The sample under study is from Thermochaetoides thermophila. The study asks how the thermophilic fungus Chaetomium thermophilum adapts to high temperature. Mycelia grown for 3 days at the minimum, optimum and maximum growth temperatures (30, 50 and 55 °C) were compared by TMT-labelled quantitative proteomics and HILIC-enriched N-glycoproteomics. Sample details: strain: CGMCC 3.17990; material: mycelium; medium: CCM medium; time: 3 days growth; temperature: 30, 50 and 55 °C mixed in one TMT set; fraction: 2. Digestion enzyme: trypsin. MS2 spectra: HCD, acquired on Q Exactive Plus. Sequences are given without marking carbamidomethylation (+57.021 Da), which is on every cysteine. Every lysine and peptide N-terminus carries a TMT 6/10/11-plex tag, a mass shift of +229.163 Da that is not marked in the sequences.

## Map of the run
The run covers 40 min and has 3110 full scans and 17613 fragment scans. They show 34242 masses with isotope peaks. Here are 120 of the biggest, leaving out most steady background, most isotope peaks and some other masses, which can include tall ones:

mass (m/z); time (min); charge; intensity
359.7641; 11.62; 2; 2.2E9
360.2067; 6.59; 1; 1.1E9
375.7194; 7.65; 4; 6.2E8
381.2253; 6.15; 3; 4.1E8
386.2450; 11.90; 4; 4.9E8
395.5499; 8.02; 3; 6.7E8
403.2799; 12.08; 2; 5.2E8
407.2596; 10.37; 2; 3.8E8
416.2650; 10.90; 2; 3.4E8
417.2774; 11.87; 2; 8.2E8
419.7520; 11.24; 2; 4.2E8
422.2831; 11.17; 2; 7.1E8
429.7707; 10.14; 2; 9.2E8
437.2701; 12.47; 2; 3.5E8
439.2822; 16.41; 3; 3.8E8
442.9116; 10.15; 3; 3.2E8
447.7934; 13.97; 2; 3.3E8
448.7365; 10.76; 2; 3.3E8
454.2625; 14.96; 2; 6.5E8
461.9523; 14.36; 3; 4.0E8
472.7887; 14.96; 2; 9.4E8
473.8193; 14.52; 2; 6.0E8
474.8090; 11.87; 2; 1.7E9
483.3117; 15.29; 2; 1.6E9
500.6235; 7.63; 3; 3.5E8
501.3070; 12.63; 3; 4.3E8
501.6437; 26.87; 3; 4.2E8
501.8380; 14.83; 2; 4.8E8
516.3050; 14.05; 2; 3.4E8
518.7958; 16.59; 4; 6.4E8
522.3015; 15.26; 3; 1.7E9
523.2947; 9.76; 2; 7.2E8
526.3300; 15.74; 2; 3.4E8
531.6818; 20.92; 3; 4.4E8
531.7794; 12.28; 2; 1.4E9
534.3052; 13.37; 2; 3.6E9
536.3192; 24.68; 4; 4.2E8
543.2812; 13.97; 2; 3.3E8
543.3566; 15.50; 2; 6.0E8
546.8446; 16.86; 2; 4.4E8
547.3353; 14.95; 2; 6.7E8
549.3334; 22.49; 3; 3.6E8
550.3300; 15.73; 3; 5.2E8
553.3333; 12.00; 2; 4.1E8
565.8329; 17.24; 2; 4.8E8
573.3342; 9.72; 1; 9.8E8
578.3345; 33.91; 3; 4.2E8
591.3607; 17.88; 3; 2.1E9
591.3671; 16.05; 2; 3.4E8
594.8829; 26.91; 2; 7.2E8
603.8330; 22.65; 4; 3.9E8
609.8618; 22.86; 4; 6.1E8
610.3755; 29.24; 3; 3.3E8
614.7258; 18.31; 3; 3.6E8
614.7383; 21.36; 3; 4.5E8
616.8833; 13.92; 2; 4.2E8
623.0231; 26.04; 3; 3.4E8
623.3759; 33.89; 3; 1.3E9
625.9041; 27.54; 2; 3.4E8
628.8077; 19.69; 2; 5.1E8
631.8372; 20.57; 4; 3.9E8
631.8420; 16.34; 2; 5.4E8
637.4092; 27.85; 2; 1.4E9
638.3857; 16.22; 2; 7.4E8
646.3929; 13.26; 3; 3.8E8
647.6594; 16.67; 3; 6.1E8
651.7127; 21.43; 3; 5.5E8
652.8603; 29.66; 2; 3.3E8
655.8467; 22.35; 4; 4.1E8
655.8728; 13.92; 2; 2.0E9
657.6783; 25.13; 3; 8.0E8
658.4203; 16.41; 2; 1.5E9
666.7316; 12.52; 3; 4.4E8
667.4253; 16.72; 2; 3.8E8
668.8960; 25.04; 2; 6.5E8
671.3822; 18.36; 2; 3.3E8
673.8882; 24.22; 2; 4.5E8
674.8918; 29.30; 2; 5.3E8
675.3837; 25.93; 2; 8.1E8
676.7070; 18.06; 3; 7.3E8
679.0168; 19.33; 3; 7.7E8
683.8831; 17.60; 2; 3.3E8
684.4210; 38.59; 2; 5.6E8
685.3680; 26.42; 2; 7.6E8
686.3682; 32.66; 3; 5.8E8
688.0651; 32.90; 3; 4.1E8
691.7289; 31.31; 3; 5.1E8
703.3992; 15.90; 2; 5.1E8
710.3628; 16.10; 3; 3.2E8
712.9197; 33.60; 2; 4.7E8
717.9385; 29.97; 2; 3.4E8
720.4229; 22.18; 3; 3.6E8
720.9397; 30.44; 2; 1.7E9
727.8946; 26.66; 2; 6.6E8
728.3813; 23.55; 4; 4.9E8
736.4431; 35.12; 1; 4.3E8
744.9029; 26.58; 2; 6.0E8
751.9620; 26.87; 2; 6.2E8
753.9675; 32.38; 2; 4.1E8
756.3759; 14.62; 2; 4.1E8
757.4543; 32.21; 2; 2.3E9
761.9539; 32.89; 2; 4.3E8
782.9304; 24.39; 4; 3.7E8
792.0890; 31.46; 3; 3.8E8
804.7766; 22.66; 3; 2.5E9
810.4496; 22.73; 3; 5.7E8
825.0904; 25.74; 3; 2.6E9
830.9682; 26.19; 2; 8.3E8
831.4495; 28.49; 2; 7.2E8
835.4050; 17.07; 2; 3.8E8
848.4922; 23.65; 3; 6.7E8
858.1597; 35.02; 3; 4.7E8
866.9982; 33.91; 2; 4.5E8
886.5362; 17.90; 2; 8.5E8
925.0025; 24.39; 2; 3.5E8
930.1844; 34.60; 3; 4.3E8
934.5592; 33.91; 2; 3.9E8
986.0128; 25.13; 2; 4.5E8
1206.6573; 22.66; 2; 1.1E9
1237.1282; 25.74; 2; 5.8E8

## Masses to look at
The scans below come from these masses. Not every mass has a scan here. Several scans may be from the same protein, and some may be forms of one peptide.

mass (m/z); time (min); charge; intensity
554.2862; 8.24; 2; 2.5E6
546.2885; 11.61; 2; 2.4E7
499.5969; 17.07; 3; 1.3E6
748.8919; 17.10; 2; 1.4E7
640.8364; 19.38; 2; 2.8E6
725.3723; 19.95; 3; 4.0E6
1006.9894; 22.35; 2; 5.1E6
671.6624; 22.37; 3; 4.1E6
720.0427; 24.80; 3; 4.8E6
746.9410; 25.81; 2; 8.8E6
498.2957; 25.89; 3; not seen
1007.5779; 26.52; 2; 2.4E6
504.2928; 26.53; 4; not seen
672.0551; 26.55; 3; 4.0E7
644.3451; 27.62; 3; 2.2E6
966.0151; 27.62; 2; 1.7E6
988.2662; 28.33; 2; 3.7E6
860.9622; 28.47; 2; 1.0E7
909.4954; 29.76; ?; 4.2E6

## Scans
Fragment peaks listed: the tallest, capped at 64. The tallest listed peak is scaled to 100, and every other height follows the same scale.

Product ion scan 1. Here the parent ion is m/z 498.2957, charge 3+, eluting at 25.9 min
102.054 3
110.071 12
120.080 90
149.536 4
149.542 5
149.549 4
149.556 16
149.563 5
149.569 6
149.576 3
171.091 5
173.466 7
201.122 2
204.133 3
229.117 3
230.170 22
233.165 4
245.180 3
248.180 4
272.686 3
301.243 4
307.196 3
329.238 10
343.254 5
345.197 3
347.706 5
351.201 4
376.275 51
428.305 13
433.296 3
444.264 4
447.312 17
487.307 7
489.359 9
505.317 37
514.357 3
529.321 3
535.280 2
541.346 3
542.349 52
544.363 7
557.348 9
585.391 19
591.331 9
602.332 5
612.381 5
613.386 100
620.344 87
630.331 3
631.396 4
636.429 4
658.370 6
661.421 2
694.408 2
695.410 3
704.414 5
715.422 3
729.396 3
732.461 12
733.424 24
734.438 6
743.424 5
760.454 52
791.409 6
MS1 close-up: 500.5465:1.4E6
Candidate peptides:
  VVNAFIDEK, 99%
Protein: Putative GTP-binding protein (CTHT_0052700, G0SDR3, Chaetomium thermophilum)
Ions assigned: 102.054 = E immonium, 120.080 = F immonium, 201.122 = internal ID-CO, 229.117 = internal ID, 230.170 = whole tag, 301.243 = a1, 329.238 = b1, 376.275 = y1, 428.305 = b2, 487.307 = y2-H2O, 505.317 = y2, 514.357 = a3, 542.349 = b3, 585.391 = a4, 602.332 = y3-H2O, 613.386 = b4, 620.344 = y3, 715.422 = y4-H2O, 732.461 = a5, 733.424 = y4, 743.424 = b5-NH3, 760.454 = b5

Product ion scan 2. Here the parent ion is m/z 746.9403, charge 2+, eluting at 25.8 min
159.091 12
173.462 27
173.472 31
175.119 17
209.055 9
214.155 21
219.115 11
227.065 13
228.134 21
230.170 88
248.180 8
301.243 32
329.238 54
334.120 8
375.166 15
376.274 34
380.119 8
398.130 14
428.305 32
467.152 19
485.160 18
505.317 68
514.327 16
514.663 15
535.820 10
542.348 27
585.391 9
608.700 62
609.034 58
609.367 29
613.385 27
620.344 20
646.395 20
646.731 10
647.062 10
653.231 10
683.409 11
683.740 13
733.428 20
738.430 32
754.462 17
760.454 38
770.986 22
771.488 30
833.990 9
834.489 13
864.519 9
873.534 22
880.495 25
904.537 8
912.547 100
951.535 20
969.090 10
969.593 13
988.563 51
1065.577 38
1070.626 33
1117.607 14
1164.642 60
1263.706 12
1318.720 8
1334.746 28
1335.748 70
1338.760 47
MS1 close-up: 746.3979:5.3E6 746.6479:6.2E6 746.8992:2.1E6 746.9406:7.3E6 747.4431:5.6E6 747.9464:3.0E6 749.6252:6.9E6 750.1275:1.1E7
The same neutral mass as scan 1, in a different charge state and at about the same time. The peaks in common include that scan's b2, b3, b4, b5, y1, y2, y3 and y4.
Candidate peptides:
  VVNAFIDEK, 99%
Protein: Putative GTP-binding protein (CTHT_0052700, G0SDR3, Chaetomium thermophilum)
Ions assigned: 230.170 = whole tag, 301.243 = a1, 329.238 = b1, 376.274 = y1, 428.305 = b2, 505.317 = y2, 542.348 = b3, 585.391 = a4, 613.385 = b4, 620.344 = y3, 733.428 = y4, 738.430 = p-NH3++, 760.454 = b5, 873.534 = b6, 880.495 = y5, 951.535 = y6, 988.563 = b7, 1065.577 = y7, 1117.607 = b8, 1164.642 = y8

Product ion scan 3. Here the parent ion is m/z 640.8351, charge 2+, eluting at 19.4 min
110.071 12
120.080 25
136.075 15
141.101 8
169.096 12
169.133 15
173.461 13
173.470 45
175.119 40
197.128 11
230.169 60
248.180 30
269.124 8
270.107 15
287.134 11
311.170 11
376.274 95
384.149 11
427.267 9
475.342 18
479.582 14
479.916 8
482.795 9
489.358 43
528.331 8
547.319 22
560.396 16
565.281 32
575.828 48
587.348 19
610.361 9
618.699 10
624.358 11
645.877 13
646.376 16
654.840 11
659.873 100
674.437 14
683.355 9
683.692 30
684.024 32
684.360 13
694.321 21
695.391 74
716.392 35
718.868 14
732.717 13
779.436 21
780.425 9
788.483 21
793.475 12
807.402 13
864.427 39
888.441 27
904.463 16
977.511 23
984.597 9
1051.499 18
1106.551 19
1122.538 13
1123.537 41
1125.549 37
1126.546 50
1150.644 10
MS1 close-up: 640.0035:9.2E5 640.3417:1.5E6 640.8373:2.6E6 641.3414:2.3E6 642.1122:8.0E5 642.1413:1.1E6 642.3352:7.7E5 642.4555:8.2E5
Candidate peptides:
  YGDELGLER, 99%
Protein: Exopolyphosphatase-like protein (CTHT_0035580, G0S6Z4, Chaetomium thermophilum)
Ions assigned: 136.075 = Y immonium, 175.119 = y1, 230.169 = whole tag, 287.134 = y2-NH3, 565.281 = b3, 587.348 = y5, 694.321 = b4, 716.392 = y6, 807.402 = b5, 864.427 = b6, 888.441 = y8, 977.511 = b7, 1106.551 = b8

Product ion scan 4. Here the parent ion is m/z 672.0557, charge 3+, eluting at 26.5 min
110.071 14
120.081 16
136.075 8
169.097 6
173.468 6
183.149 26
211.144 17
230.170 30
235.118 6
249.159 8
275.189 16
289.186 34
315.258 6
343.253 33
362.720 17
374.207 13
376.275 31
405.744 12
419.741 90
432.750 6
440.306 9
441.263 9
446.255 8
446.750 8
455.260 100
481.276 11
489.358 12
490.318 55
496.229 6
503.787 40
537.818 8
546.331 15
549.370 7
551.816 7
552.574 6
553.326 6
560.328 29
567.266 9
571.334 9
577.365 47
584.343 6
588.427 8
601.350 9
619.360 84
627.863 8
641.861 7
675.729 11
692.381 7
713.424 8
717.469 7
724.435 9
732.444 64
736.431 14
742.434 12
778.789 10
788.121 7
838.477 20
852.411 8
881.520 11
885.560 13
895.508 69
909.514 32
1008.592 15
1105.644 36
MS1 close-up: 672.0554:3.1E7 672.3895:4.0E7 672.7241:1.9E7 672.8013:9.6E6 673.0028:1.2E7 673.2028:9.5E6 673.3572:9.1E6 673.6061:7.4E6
Candidate peptides:
  IPHFNAPIYLENK, 99%
Protein: H/ACA ribonucleoprotein complex subunit (CTHT_0048300, G0SAZ1, Chaetomium thermophilum)
Ions assigned: 110.071 = H immonium, 120.081 = F immonium, 136.075 = Y immonium, 169.097 = internal AP, 183.149 = internal PI-CO, 211.144 = internal PI, 230.170 = whole tag, 235.118 = internal PH, 289.186 = b3++, 315.258 = a1, 343.253 = b1, 362.720 = b4++, 374.207 = internal PIY, 376.275 = y1, 419.741 = b5++, 440.306 = b2, 446.255 = b6-H2O++, 446.750 = b6-NH3++, 455.260 = b6++, 490.318 = y2, 496.229 = internal PHFN, 503.787 = b7++, 549.370 = a3, 551.816 = b8-NH3++, 553.326 = y7++, 560.328 = b8++, 567.266 = internal PHFNA, 577.365 = b3, 601.350 = y3-H2O, 619.360 = y3, 641.861 = b9++, 724.435 = b4, 732.444 = y4, 838.477 = b5, 881.520 = a6, 895.508 = y5, 909.514 = b6, 1008.592 = y6, 1105.644 = y7

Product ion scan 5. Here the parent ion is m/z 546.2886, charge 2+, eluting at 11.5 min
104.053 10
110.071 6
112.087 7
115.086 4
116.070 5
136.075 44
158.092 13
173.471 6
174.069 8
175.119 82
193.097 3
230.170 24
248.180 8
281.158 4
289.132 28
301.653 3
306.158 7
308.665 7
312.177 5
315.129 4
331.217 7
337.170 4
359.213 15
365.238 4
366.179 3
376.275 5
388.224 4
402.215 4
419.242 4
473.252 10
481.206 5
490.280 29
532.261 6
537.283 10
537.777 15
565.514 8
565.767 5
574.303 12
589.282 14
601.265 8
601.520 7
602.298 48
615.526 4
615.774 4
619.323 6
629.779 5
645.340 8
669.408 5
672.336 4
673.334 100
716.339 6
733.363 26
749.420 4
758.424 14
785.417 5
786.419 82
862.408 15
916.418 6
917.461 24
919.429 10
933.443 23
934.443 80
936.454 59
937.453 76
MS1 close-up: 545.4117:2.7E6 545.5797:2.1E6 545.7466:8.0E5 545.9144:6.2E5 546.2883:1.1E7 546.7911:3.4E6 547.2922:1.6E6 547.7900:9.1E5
Candidate peptides:
  ENEAIMR, 99%
Protein: Ran-specific GTPase-activating protein 1-like protein (CTHT_0026550, G0S6K6, Chaetomium thermophilum)
Ions assigned: 104.053 = M immonium, 112.087 = R-NH3 immonium, 158.092 = y1-NH3, 175.119 = y1, 230.170 = whole tag, 289.132 = y2-NH3, 301.653 = y5-NH3++, 306.158 = y2, 315.129 = internal NEA, 331.217 = a1, 359.213 = b1, 402.215 = y3-NH3, 419.242 = y3, 473.252 = b2, 490.280 = y4, 537.283 = p-H2O++, 537.777 = p-NH3++, 574.303 = a3, 602.298 = b3, 619.323 = y5, 645.340 = a4, 673.334 = b4, 716.339 = y6-NH3, 733.363 = y6, 758.424 = a5, 786.419 = b5, 917.461 = b6

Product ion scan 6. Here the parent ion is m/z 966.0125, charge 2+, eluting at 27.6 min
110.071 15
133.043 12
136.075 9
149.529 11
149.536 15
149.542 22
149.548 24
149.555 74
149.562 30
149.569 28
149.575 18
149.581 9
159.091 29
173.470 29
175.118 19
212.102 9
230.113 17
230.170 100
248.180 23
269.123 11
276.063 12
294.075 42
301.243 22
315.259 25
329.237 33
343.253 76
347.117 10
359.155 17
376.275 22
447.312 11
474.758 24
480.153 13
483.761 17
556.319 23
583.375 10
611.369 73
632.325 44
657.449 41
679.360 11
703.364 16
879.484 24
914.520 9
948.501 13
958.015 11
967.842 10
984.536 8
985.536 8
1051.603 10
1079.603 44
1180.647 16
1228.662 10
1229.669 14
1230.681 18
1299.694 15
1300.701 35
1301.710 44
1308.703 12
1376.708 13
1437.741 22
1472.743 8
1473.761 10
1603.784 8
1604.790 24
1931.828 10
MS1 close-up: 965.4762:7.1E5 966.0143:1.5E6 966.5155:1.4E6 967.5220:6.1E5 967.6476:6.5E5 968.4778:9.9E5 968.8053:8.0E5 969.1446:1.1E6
Candidate peptides:
  VMGDAPIAYVEGPGGIR, 90%
Protein: Putative GTP-binding protein (CTHT_0052700, G0SDR3, Chaetomium thermophilum)
Ions assigned: 136.075 = Y immonium, 175.118 = y1, 230.170 = whole tag, 301.243 = a1, 329.237 = b1, 556.319 = y6, 632.325 = b4, 703.364 = b5, 984.536 = b8, 985.536 = b8 13C, 1228.662 = y12, 1229.669 = y12 13C, 1230.681 = y12 13C2, 1299.694 = y13

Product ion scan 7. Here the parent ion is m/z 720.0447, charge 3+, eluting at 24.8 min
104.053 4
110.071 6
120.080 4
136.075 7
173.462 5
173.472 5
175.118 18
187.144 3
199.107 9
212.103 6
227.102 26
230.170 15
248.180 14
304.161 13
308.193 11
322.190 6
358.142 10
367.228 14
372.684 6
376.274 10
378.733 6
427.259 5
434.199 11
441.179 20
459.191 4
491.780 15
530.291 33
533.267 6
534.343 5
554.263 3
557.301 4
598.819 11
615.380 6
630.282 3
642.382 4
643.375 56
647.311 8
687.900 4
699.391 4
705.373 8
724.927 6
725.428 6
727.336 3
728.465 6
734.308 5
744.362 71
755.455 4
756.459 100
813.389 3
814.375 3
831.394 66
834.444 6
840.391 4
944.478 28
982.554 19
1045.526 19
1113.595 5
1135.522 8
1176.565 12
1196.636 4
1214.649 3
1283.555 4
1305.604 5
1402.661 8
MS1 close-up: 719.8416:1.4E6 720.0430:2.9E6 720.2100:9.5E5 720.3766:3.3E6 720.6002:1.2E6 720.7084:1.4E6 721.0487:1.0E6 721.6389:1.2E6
Candidate peptides:
  HYILPEMTLSPNVGSDR, 99%
Protein: Ran-specific GTPase-activating protein 1-like protein (CTHT_0026550, G0S6K6, Chaetomium thermophilum)
Ions assigned: 104.053 = M immonium, 110.071 = H immonium, 136.075 = Y immonium, 175.118 = y1, 199.107 = internal PE-CO, 212.103 = internal PN, 227.102 = internal PE, 230.170 = whole tag, 322.190 = b3++, 358.142 = internal PEM, 367.228 = b1, 372.684 = y7++, 378.733 = b4++, 427.259 = b5++, 434.199 = y4, 459.191 = internal PEMT, 491.780 = b6++, 530.291 = b2, 533.267 = y5, 557.301 = b7++, 598.819 = b8-H2O++, 615.380 = a3, 630.282 = y6-NH3, 643.375 = b3, 647.311 = y6, 727.336 = y7-NH3, 728.465 = a4, 744.362 = y7, 756.459 = b4, 813.389 = y8-H2O, 831.394 = y8, 944.478 = y9, 982.554 = b6, 1045.526 = y10, 1113.595 = b7, 1176.565 = y11, 1196.636 = b8-H2O, 1214.649 = b8, 1305.604 = y12, 1402.661 = y13

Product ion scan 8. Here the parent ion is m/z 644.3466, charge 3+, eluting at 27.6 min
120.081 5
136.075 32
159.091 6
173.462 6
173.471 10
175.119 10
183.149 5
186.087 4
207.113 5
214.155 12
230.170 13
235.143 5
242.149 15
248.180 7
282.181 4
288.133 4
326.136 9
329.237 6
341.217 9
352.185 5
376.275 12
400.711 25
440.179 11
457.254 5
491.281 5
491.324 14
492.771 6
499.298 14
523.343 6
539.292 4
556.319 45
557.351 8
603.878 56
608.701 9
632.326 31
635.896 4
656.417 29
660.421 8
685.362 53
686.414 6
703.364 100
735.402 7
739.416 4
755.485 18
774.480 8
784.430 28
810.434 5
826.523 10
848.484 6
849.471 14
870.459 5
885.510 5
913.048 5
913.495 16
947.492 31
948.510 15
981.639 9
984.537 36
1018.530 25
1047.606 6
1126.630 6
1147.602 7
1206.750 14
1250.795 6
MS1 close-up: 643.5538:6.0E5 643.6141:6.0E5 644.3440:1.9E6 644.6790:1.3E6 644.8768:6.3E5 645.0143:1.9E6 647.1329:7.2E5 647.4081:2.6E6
The same neutral mass as scan 6, in a different charge state and at about the same time. The peaks in common include that scan's b1, b4, b5, b8, y1 and y6.
Candidate peptides:
  VMGDAPIAYVEGPGGIR, 99%
Protein: Putative GTP-binding protein (CTHT_0052700, G0SDR3, Chaetomium thermophilum)
Ions assigned: 136.075 = Y immonium, 175.119 = y1, 230.170 = whole tag, 282.181 = internal API, 329.237 = b1, 499.298 = y5, 539.292 = y6-NH3, 556.319 = y6, 632.326 = b4, 685.362 = y7, 703.364 = b5, 784.430 = y8, 885.510 = a7, 913.495 = b7, 947.492 = y9, 984.537 = b8, 1018.530 = y10, 1147.602 = b9

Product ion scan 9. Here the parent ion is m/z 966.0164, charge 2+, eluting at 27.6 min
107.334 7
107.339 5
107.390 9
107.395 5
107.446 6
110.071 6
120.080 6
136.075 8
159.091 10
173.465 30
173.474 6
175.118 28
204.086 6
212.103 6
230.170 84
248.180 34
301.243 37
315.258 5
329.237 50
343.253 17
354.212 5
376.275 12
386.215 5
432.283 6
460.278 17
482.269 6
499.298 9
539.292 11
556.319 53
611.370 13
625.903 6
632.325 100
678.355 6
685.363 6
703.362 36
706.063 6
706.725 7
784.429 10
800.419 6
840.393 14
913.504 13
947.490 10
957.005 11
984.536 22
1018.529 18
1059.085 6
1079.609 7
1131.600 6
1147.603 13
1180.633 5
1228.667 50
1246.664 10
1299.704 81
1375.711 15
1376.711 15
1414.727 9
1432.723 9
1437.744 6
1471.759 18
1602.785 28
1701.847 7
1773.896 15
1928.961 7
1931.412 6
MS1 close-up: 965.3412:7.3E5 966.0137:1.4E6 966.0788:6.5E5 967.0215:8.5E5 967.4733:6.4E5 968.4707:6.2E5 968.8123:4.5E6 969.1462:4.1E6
The same neutral mass as scan 8, at another charge and at about the same time. Shared peaks include scan 8's b9, y1, y5, y6, y7, y8, y9 and y10.
Candidate peptides:
  VMGDAPIAYVEGPGGIR, 99%
Protein: Putative GTP-binding protein (CTHT_0052700, G0SDR3, Chaetomium thermophilum)
Ions assigned: 136.075 = Y immonium, 175.118 = y1, 212.103 = internal GPG, 230.170 = whole tag, 301.243 = a1, 329.237 = b1, 432.283 = a2, 460.278 = b2, 482.269 = y5-NH3, 499.298 = y5, 539.292 = y6-NH3, 556.319 = y6, 632.325 = b4, 685.363 = y7, 703.362 = b5, 784.429 = y8, 800.419 = b6, 913.504 = b7, 947.490 = y9, 957.005 = p-H2O++, 984.536 = b8, 1018.529 = y10, 1147.603 = b9, 1228.667 = y12, 1246.664 = b10, 1299.704 = y13, 1375.711 = b11, 1376.711 = b11 13C, 1414.727 = y14, 1432.723 = b12, 1471.759 = y15, 1602.785 = y16

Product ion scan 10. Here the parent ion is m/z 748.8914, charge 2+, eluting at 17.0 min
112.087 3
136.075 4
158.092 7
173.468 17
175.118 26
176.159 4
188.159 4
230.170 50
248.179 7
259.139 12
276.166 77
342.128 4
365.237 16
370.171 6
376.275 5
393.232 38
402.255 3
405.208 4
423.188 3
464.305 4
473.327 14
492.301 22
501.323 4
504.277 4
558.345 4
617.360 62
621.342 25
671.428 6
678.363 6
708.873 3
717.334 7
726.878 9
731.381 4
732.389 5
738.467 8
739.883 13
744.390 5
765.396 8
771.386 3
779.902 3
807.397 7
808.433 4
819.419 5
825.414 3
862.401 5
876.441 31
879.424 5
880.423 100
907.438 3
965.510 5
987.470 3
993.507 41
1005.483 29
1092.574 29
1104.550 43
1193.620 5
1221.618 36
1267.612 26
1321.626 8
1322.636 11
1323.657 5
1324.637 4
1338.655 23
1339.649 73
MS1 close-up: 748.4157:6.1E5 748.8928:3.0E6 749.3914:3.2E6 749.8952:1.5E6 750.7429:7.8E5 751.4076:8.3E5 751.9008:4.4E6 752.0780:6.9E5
Candidate peptides:
  YVEGSDIVETR, 99%
Protein: Putative GTP-binding protein (CTHT_0052700, G0SDR3, Chaetomium thermophilum)
Ions assigned: 112.087 = R-NH3 immonium, 136.075 = Y immonium, 158.092 = y1-NH3, 175.118 = y1, 230.170 = whole tag, 259.139 = y2-NH3, 276.166 = y2, 365.237 = a1, 393.232 = b1, 405.208 = y3, 464.305 = a2, 492.301 = b2, 504.277 = y4, 617.360 = y5, 621.342 = b3, 678.363 = b4, 732.389 = y6, 739.883 = p-H2O++, 765.396 = b5, 819.419 = y7, 876.441 = y8, 880.423 = b6, 965.510 = a7, 987.470 = y9-H2O, 993.507 = b7, 1005.483 = y9, 1092.574 = b8, 1104.550 = y10, 1193.620 = a9, 1221.618 = b9

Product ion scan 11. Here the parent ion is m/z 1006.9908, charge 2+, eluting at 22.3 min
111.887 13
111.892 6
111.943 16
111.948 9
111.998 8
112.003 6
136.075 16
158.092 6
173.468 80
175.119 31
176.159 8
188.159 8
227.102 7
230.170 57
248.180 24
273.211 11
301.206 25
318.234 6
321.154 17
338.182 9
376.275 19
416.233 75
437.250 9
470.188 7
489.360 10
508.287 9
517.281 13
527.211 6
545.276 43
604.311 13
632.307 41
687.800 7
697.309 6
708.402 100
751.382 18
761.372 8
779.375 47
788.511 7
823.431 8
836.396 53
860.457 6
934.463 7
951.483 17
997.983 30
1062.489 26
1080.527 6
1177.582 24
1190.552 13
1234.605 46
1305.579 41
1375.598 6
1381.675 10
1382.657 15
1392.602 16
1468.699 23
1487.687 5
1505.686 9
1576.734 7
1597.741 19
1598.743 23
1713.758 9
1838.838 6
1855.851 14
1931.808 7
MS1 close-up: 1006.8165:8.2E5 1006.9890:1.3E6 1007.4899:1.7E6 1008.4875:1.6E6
Candidate peptides:
  ADESFGPEQDSIAVYR, 99%
Protein: Uncharacterized protein (CTHT_0040250, G0S8T3, Chaetomium thermophilum)
Ions assigned: 136.075 = Y immonium, 158.092 = y1-NH3, 175.119 = y1, 227.102 = internal PE, 230.170 = whole tag, 273.211 = a1, 301.206 = b1, 321.154 = y2-NH3, 338.182 = y2, 416.233 = b2, 437.250 = y3, 470.188 = internal PEQD, 508.287 = y4, 517.281 = a3, 545.276 = b3, 604.311 = a4, 632.307 = b4, 708.402 = y6, 751.382 = a5, 761.372 = b5-H2O, 779.375 = b5, 823.431 = y7, 836.396 = b6, 934.463 = y8-NH3, 951.483 = y8, 997.983 = p-H2O++, 1062.489 = b8, 1080.527 = y9, 1177.582 = y10, 1190.552 = b9, 1234.605 = y11, 1305.579 = b10, 1375.598 = b11-NH3, 1381.675 = y12, 1392.602 = b11, 1468.699 = y13, 1487.687 = b12-H2O, 1505.686 = b12, 1576.734 = b13, 1597.741 = y14, 1598.743 = y14 13C, 1838.838 = b15

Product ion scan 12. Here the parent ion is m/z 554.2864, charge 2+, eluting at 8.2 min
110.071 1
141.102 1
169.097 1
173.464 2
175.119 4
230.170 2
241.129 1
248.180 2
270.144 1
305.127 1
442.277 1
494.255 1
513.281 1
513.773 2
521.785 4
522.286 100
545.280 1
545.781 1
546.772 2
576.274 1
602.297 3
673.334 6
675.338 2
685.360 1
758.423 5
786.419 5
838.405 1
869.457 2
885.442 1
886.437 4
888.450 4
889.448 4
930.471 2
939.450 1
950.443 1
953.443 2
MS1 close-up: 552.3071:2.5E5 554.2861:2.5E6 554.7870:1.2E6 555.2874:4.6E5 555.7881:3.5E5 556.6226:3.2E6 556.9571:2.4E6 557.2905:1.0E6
Against scan 5, the neutral mass is about 16.00 Da heavier. Shared peaks include scan 5's b3, b4, b5 and y1.
Candidate peptides:
  ENEAIM(ox)R, 90%
Protein: Ran-specific GTPase-activating protein 1-like protein (CTHT_0026550, G0S6K6, Chaetomium thermophilum)
Ions assigned: 175.119 = y1, 230.170 = whole tag, 305.127 = y2-NH3, 442.277 = y4-CH4SO, 522.286 = p-CH4SO++, 545.280 = p-H2O++, 545.781 = p-NH3++, 602.297 = b3, 673.334 = b4, 685.360 = y6-CH4SO, 758.423 = a5, 786.419 = b5, 869.457 = b6-CH4SO

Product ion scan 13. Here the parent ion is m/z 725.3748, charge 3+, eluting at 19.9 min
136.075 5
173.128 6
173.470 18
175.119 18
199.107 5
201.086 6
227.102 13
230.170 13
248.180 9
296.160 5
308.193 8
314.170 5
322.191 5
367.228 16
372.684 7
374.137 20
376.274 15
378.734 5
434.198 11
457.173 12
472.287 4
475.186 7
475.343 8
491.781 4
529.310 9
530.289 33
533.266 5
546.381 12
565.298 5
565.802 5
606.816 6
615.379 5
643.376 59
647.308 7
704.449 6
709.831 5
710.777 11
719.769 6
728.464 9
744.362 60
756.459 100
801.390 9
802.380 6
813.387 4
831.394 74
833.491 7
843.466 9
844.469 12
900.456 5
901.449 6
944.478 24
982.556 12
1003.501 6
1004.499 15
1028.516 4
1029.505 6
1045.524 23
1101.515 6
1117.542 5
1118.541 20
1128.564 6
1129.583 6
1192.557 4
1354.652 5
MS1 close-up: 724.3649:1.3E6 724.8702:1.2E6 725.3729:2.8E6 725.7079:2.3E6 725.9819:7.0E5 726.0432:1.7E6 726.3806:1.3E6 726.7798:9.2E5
Against scan 7, the neutral mass is about 15.99 Da heavier. Shared peaks include that scan's y4, y5, y6, y7, y7++, y8, y9 and y10. Moved by the same mass, divided by the ion's charge: scan 7's b7 to 1129.583, b7++ to 565.298, y11 to 1192.557.
Candidate peptides:
  HYILPEM(ox)TLSPNVGSDR, 99%
Protein: Ran-specific GTPase-activating protein 1-like protein (CTHT_0026550, G0S6K6, Chaetomium thermophilum)
Ions assigned: 136.075 = Y immonium, 175.119 = y1, 199.107 = internal PE-CO, 227.102 = internal PE, 230.170 = whole tag, 322.191 = b3++, 367.228 = b1, 372.684 = y7++, 374.137 = internal PEM(ox), 378.734 = b4++, 434.198 = y4, 475.186 = internal PEM(ox)T, 491.781 = b6++, 530.289 = b2, 533.266 = y5, 565.298 = b7++, 565.802 = b7++ 13C, 606.816 = b8-H2O++, 615.379 = a3, 643.376 = b3, 647.308 = y6, 709.831 = y13++, 728.464 = a4, 744.362 = y7, 756.459 = b4, 813.387 = y8-H2O, 831.394 = y8, 944.478 = y9, 982.556 = b6, 1045.524 = y10, 1128.564 = y11-CH4SO, 1129.583 = b7, 1192.557 = y11, 1354.652 = y13-CH4SO

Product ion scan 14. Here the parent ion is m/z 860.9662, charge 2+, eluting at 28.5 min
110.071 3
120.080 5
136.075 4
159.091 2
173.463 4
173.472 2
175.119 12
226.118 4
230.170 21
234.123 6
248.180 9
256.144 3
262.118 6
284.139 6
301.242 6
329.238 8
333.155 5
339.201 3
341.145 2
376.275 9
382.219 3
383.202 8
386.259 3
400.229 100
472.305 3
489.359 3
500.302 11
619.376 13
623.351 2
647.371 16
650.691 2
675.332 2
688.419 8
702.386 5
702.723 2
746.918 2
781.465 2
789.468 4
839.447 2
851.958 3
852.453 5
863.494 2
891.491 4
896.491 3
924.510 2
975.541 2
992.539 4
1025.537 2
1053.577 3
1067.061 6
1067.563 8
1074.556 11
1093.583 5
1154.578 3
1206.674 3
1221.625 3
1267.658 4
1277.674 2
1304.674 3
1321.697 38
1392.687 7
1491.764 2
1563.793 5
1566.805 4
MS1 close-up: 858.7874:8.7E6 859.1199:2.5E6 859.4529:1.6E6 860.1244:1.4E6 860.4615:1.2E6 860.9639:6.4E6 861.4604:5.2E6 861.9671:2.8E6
Candidate peptides:
  VGNFPFTTIDPQR, 99%
Protein: Putative GTP-binding protein (CTHT_0052700, G0SDR3, Chaetomium thermophilum)
Ions assigned: 120.080 = F immonium, 175.119 = y1, 226.118 = internal PQ, 230.170 = whole tag, 234.123 = internal NF-CO, 262.118 = internal NF, 301.242 = a1, 329.238 = b1, 341.145 = internal DPQ, 382.219 = y3-H2O, 383.202 = y3-NH3, 386.259 = b2, 400.229 = y3, 472.305 = a3, 500.302 = b3, 619.376 = a4, 647.371 = b4, 675.332 = internal PFTTID, 851.958 = p-H2O++, 852.453 = p-NH3++, 863.494 = a6, 891.491 = b6, 992.539 = b7, 1074.556 = y9, 1093.583 = b8, 1206.674 = b9, 1221.625 = y10, 1304.674 = b10-NH3, 1321.697 = b10, 1392.687 = y12

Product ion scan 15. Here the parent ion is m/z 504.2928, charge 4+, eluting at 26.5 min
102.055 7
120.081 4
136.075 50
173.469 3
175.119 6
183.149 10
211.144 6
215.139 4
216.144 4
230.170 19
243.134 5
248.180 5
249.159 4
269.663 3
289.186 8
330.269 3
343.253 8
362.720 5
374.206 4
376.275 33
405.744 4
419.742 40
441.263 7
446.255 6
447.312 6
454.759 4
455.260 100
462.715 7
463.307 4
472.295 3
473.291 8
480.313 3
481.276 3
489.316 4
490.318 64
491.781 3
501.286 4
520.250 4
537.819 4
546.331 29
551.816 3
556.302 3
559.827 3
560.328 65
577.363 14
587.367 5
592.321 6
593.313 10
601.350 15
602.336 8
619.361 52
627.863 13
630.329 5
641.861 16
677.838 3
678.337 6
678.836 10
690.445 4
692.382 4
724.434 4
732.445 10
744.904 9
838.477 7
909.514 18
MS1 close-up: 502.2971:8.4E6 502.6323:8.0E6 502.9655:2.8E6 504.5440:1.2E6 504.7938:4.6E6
Same neutral mass as scan 4, in a different charge state and at about the same time. Recurring here: scan 4's b6, b6++, b8++, b9++, y1, y2, y3 and y4.
Candidate peptides:
  IPHFNAPIYLENK, 99%
Protein: H/ACA ribonucleoprotein complex subunit (CTHT_0048300, G0SAZ1, Chaetomium thermophilum)
Ions assigned: 102.055 = E immonium, 120.081 = F immonium, 136.075 = Y immonium, 183.149 = internal PI-CO, 211.144 = internal PI, 215.139 = internal LE-CO, 230.170 = whole tag, 243.134 = internal LE, 289.186 = b3++, 343.253 = b1, 362.720 = b4++, 374.206 = internal PIY, 376.275 = y1, 419.742 = b5++, 446.255 = b6-H2O++, 455.260 = b6++, 473.291 = y2-NH3, 490.318 = y2, 551.816 = b8-NH3++, 560.328 = b8++, 577.363 = b3, 601.350 = y3-H2O, 602.336 = y3-NH3, 619.361 = y3, 641.861 = b9++, 724.434 = b4, 732.445 = y4, 838.477 = b5, 909.514 = b6

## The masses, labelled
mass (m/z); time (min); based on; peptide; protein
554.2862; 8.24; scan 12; ENEAIM(ox)R; Ran-specific GTPase-activating protein 1-like protein (G0S6K6)
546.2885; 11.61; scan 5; ENEAIMR; Ran-specific GTPase-activating protein 1-like protein (G0S6K6)
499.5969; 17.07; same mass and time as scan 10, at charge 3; YVEGSDIVETR; Putative GTP-binding protein (G0SDR3)
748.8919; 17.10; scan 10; YVEGSDIVETR; Putative GTP-binding protein (G0SDR3)
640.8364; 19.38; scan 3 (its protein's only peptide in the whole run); YGDELGLER; Exopolyphosphatase-like protein (G0S6Z4) (rests on one peptide)
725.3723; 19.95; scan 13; HYILPEM(ox)TLSPNVGSDR; Ran-specific GTPase-activating protein 1-like protein (G0S6K6)
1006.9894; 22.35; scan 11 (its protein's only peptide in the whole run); ADESFGPEQDSIAVYR; Uncharacterized protein (G0S8T3) (rests on one peptide)
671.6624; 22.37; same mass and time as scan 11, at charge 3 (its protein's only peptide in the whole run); ADESFGPEQDSIAVYR; Uncharacterized protein (G0S8T3) (rests on one peptide)
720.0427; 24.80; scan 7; HYILPEMTLSPNVGSDR; Ran-specific GTPase-activating protein 1-like protein (G0S6K6)
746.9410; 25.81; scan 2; VVNAFIDEK; Putative GTP-binding protein (G0SDR3)
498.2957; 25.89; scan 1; VVNAFIDEK; Putative GTP-binding protein (G0SDR3)
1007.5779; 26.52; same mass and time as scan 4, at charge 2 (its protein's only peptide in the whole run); IPHFNAPIYLENK; H/ACA ribonucleoprotein complex subunit (G0SAZ1) (rests on one peptide)
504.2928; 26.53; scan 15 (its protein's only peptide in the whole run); IPHFNAPIYLENK; H/ACA ribonucleoprotein complex subunit (G0SAZ1) (rests on one peptide)
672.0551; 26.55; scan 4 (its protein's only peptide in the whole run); IPHFNAPIYLENK; H/ACA ribonucleoprotein complex subunit (G0SAZ1) (rests on one peptide)
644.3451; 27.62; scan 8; VMGDAPIAYVEGPGGIR; Putative GTP-binding protein (G0SDR3)
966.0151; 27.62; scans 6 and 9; VMGDAPIAYVEGPGGIR; Putative GTP-binding protein (G0SDR3)
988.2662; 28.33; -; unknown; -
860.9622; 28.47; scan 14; VGNFPFTTIDPQR; Putative GTP-binding protein (G0SDR3)
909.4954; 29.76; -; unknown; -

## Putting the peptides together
- Scans 1, 2, 6, 8, 9, 10 and 14: 4 peptides of Putative GTP-binding protein (CTHT_0052700, G0SDR3, Chaetomium thermophilum). These scans cover residues 31-43, 212-220, 273-283 and 380-396 of its 417 residues.
- Scans 5, 7, 12 and 13: 2 peptides of Ran-specific GTPase-activating protein 1-like protein (CTHT_0026550, G0S6K6, Chaetomium thermophilum). These scans cover residues 153-169 and 212-218 of its 240 residues.